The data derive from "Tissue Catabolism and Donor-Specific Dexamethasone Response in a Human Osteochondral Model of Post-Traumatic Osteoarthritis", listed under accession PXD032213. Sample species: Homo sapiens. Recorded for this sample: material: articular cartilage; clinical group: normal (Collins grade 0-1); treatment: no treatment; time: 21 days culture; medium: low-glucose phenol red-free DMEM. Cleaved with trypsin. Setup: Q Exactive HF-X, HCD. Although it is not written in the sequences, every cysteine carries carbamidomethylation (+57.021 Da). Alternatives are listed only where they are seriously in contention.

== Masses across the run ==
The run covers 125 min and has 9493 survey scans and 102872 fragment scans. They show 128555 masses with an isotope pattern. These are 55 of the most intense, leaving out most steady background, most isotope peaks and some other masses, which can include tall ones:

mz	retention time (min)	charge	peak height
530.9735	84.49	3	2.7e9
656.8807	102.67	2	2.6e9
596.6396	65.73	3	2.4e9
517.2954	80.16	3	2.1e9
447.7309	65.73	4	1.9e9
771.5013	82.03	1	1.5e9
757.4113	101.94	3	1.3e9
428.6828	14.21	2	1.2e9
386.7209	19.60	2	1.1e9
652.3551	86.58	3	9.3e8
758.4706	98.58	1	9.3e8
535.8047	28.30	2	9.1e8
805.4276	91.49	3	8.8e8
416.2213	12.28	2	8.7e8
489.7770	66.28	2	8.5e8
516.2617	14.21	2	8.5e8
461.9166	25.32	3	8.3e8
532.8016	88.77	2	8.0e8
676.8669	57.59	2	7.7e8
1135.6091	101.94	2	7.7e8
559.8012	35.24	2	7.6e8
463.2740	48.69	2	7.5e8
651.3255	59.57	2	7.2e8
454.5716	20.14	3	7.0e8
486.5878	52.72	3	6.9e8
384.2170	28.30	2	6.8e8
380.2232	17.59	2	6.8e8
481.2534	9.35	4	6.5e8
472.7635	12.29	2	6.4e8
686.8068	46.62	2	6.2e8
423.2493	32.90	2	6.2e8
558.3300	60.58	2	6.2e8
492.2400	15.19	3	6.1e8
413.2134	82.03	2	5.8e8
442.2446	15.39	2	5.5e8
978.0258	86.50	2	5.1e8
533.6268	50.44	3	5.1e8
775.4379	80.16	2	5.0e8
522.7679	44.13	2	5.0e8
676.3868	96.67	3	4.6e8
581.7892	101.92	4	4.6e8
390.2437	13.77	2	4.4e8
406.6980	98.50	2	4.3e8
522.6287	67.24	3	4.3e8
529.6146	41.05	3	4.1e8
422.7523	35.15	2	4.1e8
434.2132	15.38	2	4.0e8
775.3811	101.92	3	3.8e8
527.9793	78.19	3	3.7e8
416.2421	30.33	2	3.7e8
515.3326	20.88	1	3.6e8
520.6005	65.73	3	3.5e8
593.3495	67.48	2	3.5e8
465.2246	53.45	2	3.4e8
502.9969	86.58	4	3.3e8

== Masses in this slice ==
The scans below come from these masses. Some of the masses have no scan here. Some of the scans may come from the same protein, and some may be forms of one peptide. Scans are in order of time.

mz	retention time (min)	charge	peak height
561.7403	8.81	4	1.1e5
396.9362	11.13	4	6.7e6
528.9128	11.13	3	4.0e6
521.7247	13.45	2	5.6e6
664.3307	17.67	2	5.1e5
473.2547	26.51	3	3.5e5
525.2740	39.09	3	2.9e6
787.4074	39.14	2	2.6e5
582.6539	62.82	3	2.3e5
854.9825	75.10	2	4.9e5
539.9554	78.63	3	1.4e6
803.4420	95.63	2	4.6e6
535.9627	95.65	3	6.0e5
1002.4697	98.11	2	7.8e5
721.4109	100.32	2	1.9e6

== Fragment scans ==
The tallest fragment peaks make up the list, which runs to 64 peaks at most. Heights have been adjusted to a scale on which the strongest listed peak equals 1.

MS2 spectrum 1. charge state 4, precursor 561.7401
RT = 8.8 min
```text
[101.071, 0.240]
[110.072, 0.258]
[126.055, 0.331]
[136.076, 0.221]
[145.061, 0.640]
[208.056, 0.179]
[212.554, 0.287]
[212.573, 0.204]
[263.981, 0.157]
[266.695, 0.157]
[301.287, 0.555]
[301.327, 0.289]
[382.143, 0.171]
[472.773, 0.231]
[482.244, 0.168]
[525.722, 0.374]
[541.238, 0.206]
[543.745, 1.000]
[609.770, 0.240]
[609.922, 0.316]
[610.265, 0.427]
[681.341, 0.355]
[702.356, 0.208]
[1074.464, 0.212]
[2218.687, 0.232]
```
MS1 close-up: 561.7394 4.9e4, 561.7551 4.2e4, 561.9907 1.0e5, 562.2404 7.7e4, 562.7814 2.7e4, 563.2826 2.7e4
Suggested sequence: SGSGQSSGYSQHGSGSSHSSGYR (60%)
Protein: Hornerin (HRNR, Q86YZ3), a common contaminant, if the peptide is right
Fragment assignments:
mz,ion
145.06,b2
525.72,y21^4+
609.92,y18^3+
110.07,immonium H
101.07,immonium Q
609.77,y12^2+
136.08,immonium Y
541.24,y11^2+
482.24,y4

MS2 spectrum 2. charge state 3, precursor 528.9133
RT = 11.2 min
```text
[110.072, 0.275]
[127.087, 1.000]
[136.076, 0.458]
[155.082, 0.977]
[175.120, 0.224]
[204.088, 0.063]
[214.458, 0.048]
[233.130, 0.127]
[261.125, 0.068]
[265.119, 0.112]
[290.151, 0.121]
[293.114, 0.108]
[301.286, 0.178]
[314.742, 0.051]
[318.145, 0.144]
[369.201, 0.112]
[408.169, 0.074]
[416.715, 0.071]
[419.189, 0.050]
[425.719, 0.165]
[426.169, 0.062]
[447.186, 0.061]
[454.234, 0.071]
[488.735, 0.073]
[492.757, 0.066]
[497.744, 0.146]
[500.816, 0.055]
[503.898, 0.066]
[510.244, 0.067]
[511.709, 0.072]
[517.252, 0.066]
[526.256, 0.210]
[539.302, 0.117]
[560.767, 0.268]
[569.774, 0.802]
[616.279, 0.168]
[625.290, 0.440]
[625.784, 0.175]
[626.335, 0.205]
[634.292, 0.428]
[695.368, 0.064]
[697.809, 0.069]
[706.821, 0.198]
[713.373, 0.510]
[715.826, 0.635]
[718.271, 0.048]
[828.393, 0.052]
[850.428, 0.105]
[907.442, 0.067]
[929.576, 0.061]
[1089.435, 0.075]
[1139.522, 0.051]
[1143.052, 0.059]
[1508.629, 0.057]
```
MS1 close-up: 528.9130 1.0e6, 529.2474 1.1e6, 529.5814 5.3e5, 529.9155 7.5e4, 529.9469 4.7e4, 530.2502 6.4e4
Suggested sequence: GPYESGSGHSSGLGHR (99%)
Protein: Hornerin (HRNR, Q86YZ3), a common contaminant
Fragment assignments:
mz,ion
127.09,a2
155.08,b2
569.77,y12^2+
715.83,y14^2+
713.37,y7
136.08,immonium Y
625.29,y13-H2O^2+
634.29,y13^2+
110.07,immonium H
560.77,y12-H2O^2+
175.12,y1
526.26,y11^2+
626.34,y6
706.82,y14-H2O^2+
625.78,y13-NH3^2+
425.72,y8^2+
497.74,y10^2+
318.15,b3
233.13,y4-NH3^2+
290.15,a3
539.30,y5
265.12,int(YE-CO)
369.20,y3
293.11,int(YE)
850.43,y8
488.74,y10-H2O^2+
454.23,y9^2+
416.72,y8-H2O^2+
261.13,int(PY)
907.44,y9
517.25,y11-H2O^2+
695.37,y7-H2O
447.19,b4

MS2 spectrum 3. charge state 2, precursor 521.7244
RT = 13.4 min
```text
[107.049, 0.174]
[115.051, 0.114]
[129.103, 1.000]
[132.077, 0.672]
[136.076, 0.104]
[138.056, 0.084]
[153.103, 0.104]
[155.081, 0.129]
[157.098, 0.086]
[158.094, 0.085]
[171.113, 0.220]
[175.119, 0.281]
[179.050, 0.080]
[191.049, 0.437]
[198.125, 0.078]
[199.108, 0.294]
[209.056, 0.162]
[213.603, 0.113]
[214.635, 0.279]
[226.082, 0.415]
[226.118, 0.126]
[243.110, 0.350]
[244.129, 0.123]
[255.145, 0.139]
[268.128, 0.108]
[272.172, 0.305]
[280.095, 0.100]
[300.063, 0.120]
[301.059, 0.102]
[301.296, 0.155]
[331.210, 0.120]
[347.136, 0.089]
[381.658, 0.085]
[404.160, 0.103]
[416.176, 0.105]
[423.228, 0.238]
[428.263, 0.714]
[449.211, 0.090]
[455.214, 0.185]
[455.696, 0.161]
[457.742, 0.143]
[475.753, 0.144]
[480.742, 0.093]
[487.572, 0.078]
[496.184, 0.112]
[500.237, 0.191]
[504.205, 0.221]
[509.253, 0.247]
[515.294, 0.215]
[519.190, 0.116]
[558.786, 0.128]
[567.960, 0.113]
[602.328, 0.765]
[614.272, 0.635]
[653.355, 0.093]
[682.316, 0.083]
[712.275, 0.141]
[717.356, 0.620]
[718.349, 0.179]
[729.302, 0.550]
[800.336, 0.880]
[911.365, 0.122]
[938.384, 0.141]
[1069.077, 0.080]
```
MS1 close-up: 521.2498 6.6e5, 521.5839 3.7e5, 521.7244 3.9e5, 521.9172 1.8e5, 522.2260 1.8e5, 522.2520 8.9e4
Suggested sequence: no reliable match

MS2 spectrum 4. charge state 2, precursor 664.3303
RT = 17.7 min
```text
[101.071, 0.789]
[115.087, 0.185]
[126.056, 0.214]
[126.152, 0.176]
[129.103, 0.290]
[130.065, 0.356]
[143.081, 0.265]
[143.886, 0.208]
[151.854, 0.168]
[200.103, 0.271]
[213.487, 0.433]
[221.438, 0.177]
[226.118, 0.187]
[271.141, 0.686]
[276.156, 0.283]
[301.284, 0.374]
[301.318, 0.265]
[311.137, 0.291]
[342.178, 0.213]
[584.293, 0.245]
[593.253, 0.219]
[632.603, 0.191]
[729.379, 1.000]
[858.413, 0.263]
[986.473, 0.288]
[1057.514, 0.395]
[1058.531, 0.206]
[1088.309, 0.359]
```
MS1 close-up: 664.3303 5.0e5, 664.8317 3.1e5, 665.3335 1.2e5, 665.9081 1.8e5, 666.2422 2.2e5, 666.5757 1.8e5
Suggested sequence: AAQAQEPQIDEK (99%)
Protein: a variant or close relative of Collagen alpha-1(XI) chain (COL11A1, P12107)
Fragment assignments:
mz,ion
729.38,y6
101.07,immonium Q
271.14,b3
1057.51,y9
129.10,y1-H2O
986.47,y8
276.16,y2
200.10,int(AQ)
143.08,b2
858.41,y7
584.29,y10-H2O^2+
342.18,b4
226.12,int(PQ)
115.09,a2

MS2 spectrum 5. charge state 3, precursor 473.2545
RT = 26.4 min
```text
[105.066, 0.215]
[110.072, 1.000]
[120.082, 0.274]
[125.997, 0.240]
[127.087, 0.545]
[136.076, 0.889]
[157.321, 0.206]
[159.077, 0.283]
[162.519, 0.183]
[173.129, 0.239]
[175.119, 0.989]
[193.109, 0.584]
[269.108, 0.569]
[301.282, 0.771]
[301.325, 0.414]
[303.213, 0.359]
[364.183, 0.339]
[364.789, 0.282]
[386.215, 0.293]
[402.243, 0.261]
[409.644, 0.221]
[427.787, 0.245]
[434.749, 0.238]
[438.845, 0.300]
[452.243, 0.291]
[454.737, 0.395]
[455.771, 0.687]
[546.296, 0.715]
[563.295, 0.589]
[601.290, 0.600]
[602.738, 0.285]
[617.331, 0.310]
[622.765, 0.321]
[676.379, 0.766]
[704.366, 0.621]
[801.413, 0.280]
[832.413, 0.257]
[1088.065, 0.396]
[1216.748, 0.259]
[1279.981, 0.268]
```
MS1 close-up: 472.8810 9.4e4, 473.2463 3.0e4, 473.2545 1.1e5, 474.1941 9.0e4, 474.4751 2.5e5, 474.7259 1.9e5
Suggested sequence: RLDESLSAGSVQR (99%)
Protein: Anosmin-1 (ANOS1, P23352)
Fragment assignments:
mz,ion
175.12,y1
546.30,y5
704.37,y7
601.29,b5
193.11,b3^2+
127.09,b2-NH3^2+
617.33,y6
801.41,b7
402.24,y3

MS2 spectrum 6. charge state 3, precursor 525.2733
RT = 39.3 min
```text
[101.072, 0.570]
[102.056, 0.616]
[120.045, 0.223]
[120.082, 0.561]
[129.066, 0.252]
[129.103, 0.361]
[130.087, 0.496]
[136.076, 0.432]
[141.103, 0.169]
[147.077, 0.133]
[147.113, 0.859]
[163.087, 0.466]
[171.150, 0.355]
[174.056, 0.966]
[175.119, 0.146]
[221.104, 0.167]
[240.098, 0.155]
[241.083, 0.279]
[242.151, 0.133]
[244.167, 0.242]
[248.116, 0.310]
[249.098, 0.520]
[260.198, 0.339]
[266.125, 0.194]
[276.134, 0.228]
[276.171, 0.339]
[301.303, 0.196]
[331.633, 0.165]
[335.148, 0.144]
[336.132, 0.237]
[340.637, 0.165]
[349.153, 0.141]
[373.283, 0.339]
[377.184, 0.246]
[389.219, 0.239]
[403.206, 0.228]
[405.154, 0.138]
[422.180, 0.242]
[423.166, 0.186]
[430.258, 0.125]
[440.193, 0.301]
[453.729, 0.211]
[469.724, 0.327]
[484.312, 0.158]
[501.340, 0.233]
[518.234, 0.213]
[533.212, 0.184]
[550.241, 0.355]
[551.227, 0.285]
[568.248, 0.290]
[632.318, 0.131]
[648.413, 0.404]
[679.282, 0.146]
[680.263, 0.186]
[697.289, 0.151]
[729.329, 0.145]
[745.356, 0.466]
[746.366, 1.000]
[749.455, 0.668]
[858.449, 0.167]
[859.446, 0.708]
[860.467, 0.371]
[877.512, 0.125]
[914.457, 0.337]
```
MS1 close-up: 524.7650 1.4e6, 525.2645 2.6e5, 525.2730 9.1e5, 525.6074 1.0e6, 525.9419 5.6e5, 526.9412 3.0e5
Suggested sequence: QHSSQEQTFQLLK (99%)
Protein: Tumor necrosis factor receptor superfamily member 11B (TNFRSF11B, O00300)
Fragment assignments:
mz,ion
147.11,y1
749.46,y6
102.06,immonium E
101.07,a1
120.08,immonium F
249.10,b2-NH3
130.09,y1-NH3
648.41,y5
129.10,y1-H2O
550.24,b5-H2O
260.20,y2
373.28,y3
248.12,b2-H2O
440.19,b4
568.25,b5
551.23,b5-NH3
377.18,int(QTF)
422.18,b4-H2O
389.22,int(FQL)
336.13,b3-NH3
501.34,y4
276.13,int(FQ)
266.13,b2
423.17,b4-NH3
680.26,b6-NH3
340.64,b6-NH3^2+
484.31,y4-NH3
697.29,b6
679.28,b6-H2O
335.15,b3-H2O
349.15,b6^2+
242.15,int(QL)
430.26,y7-H2O^2+
877.51,y7

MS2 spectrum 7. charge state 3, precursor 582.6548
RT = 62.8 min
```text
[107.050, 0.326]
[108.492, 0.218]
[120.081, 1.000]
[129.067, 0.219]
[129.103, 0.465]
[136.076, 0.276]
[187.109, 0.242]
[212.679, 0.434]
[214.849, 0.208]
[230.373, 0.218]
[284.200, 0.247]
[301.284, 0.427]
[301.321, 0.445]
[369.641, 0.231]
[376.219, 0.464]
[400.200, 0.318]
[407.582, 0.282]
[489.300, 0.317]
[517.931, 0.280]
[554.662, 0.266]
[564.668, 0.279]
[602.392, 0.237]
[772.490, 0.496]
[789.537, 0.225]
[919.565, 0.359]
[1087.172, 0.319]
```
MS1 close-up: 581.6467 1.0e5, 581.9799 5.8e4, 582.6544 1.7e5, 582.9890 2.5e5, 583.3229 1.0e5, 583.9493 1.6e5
Suggested sequence: KHTNCSVFGLLLTQK (90%)
Protein: Tumor necrosis factor receptor superfamily member 11B (TNFRSF11B, O00300)
Fragment assignments:
mz,ion
120.08,immonium F
772.49,y7
129.10,y1-H2O
376.22,y3
919.57,y8
489.30,y4
602.39,y5

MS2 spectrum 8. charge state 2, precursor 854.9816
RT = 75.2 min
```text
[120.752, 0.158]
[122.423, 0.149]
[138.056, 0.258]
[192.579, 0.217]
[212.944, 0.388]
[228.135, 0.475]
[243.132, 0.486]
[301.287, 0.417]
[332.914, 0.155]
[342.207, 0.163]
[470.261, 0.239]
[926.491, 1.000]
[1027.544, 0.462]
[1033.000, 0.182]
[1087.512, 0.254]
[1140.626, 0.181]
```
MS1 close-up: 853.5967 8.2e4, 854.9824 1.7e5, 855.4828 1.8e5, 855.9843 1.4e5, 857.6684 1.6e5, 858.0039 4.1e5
Suggested sequence: LEVQVLTPGGEGPATIK (90%)
Protein: Anosmin-1 (ANOS1, P23352)
Fragment assignments:
mz,ion
926.49,y10
243.13,b2
228.14,int(VQ)
1027.54,y11
470.26,b4
1140.63,y12
342.21,b3

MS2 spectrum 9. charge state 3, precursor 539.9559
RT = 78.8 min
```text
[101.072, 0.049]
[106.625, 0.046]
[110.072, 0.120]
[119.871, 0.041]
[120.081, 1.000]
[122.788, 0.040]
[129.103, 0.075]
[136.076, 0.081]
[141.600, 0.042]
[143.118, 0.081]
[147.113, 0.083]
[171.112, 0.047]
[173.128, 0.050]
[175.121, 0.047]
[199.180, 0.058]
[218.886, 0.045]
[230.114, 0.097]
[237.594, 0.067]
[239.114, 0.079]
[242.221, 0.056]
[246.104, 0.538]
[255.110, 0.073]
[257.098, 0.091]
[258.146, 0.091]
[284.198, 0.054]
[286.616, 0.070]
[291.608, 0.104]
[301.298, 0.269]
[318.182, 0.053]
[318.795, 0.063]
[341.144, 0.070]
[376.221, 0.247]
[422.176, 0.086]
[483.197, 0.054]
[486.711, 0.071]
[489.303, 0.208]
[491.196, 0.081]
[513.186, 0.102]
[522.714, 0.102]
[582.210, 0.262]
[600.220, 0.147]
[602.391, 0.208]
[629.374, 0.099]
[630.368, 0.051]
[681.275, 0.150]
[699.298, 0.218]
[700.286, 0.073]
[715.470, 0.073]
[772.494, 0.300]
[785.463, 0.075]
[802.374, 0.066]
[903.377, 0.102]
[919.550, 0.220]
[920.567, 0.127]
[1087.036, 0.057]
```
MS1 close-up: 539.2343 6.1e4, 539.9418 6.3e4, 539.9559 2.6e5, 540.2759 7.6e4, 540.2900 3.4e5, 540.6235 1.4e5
Relative to scan 7, this peptide measures about 128.10 Da lighter. Shared peaks include scan 7's y3, y4, y5, y7 and y8.
Suggested sequence: HTNCSVFGLLLTQK (99%)
Protein: Tumor necrosis factor receptor superfamily member 11B (TNFRSF11B, O00300)
Fragment assignments:
mz,ion
120.08,immonium F
772.49,y7
582.21,b5-H2O
376.22,y3
919.55,y8
699.30,b6
489.30,y4
602.39,y5
681.28,b6-H2O
600.22,b5
110.07,immonium H
291.61,b5-H2O^2+
513.19,b4
903.38,b8
230.11,int(TQ)
258.15,y2-NH3
257.10,b4^2+
147.11,y1
143.12,int(GL-CO)
239.11,b2
129.10,y1-H2O
715.47,y6
341.14,b6-H2O^2+
284.20,int(GLL)
318.18,int(FGL)
101.07,immonium Q
171.11,int(GL)

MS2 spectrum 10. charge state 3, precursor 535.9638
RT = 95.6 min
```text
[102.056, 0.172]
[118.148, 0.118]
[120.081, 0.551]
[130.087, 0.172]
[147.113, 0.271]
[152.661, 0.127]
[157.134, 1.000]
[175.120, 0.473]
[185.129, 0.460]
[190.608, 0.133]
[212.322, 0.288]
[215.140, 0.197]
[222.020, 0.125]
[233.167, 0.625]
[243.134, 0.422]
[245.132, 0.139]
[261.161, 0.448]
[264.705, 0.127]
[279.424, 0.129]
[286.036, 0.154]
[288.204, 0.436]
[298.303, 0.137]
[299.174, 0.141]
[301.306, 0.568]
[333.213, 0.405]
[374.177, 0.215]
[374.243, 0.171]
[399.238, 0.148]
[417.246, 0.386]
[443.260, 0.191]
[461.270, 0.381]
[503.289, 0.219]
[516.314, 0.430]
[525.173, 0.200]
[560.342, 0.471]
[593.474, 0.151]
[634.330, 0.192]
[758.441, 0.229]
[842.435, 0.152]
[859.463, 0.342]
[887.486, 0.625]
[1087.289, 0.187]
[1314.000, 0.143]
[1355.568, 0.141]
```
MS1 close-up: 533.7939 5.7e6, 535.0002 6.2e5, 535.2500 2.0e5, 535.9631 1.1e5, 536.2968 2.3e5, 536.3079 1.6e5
Suggested sequence: LFLEMIGNQVQSVK (99%)
Protein: Tumor necrosis factor receptor superfamily member 11B (TNFRSF11B, O00300)
Fragment assignments:
mz,ion
233.17,a2
120.08,immonium F
560.34,y5
261.16,b2
333.21,y3
461.27,y4
859.46,y8
147.11,y1
503.29,b4
374.18,int(LEM)
634.33,b5
443.26,y4-H2O
102.06,immonium E
130.09,y1-NH3
374.24,b3
842.44,y8-NH3

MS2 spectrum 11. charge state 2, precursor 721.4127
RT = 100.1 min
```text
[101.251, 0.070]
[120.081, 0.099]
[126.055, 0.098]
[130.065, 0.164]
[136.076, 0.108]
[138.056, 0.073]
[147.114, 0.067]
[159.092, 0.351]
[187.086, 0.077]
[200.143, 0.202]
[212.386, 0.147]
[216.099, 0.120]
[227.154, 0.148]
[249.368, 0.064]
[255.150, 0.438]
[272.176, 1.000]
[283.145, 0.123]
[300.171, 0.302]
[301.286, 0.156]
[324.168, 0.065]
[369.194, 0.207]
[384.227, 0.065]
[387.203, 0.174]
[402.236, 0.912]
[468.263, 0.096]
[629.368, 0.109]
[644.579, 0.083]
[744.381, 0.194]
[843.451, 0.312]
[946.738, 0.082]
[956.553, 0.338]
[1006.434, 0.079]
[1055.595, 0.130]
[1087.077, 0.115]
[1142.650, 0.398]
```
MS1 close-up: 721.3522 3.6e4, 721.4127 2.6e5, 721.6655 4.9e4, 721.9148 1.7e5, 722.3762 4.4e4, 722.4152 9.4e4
Suggested sequence: WLSVLVDNLPGTK (99%)
Protein: Tumor necrosis factor receptor superfamily member 11B (TNFRSF11B, O00300)
Fragment assignments:
mz,ion
272.18,a2
402.24,y4
1142.65,y11
159.09,immonium W
956.55,y9
843.45,y8
300.17,b2
369.19,b3-H2O
744.38,y7
387.20,b3
1055.60,y10
629.37,y6
468.26,b4-H2O
147.11,y1
384.23,y4-H2O

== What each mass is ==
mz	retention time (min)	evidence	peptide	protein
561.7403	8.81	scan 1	SGSGQSSGYSQHGSGSSHSSGYR (uncertain)	HRNR, a contaminant, if the peptide is right
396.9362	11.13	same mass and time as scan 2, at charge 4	GPYESGSGHSSGLGHR	HRNR, a contaminant
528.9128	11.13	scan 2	GPYESGSGHSSGLGHR	HRNR, a contaminant
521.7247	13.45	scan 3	no label	-
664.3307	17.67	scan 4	AAQAQEPQIDEK	a variant or close relative of COL11A1
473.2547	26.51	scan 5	RLDESLSAGSVQR	ANOS1
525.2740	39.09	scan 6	QHSSQEQTFQLLK	TNFRSF11B
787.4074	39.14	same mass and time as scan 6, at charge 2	QHSSQEQTFQLLK	TNFRSF11B
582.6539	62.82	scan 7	KHTNCSVFGLLLTQK	TNFRSF11B
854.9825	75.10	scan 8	LEVQVLTPGGEGPATIK	ANOS1
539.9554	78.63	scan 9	HTNCSVFGLLLTQK	TNFRSF11B
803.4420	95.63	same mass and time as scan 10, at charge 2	LFLEMIGNQVQSVK	TNFRSF11B
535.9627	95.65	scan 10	LFLEMIGNQVQSVK	TNFRSF11B
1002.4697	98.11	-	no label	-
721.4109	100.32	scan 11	WLSVLVDNLPGTK	TNFRSF11B

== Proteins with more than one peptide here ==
- Scans 5 and 8: 2 peptides of Anosmin-1 (ANOS1, P23352). These scans cover residues 34-46 and 632-648 of its 680 residues.
- Scans 6, 7, 9, 10 and 11: 5 peptides of Tumor necrosis factor receptor superfamily member 11B (TNFRSF11B, O00300). These scans cover residues 162-176, 219-231, 243-255 and 384-397 of its 401 residues.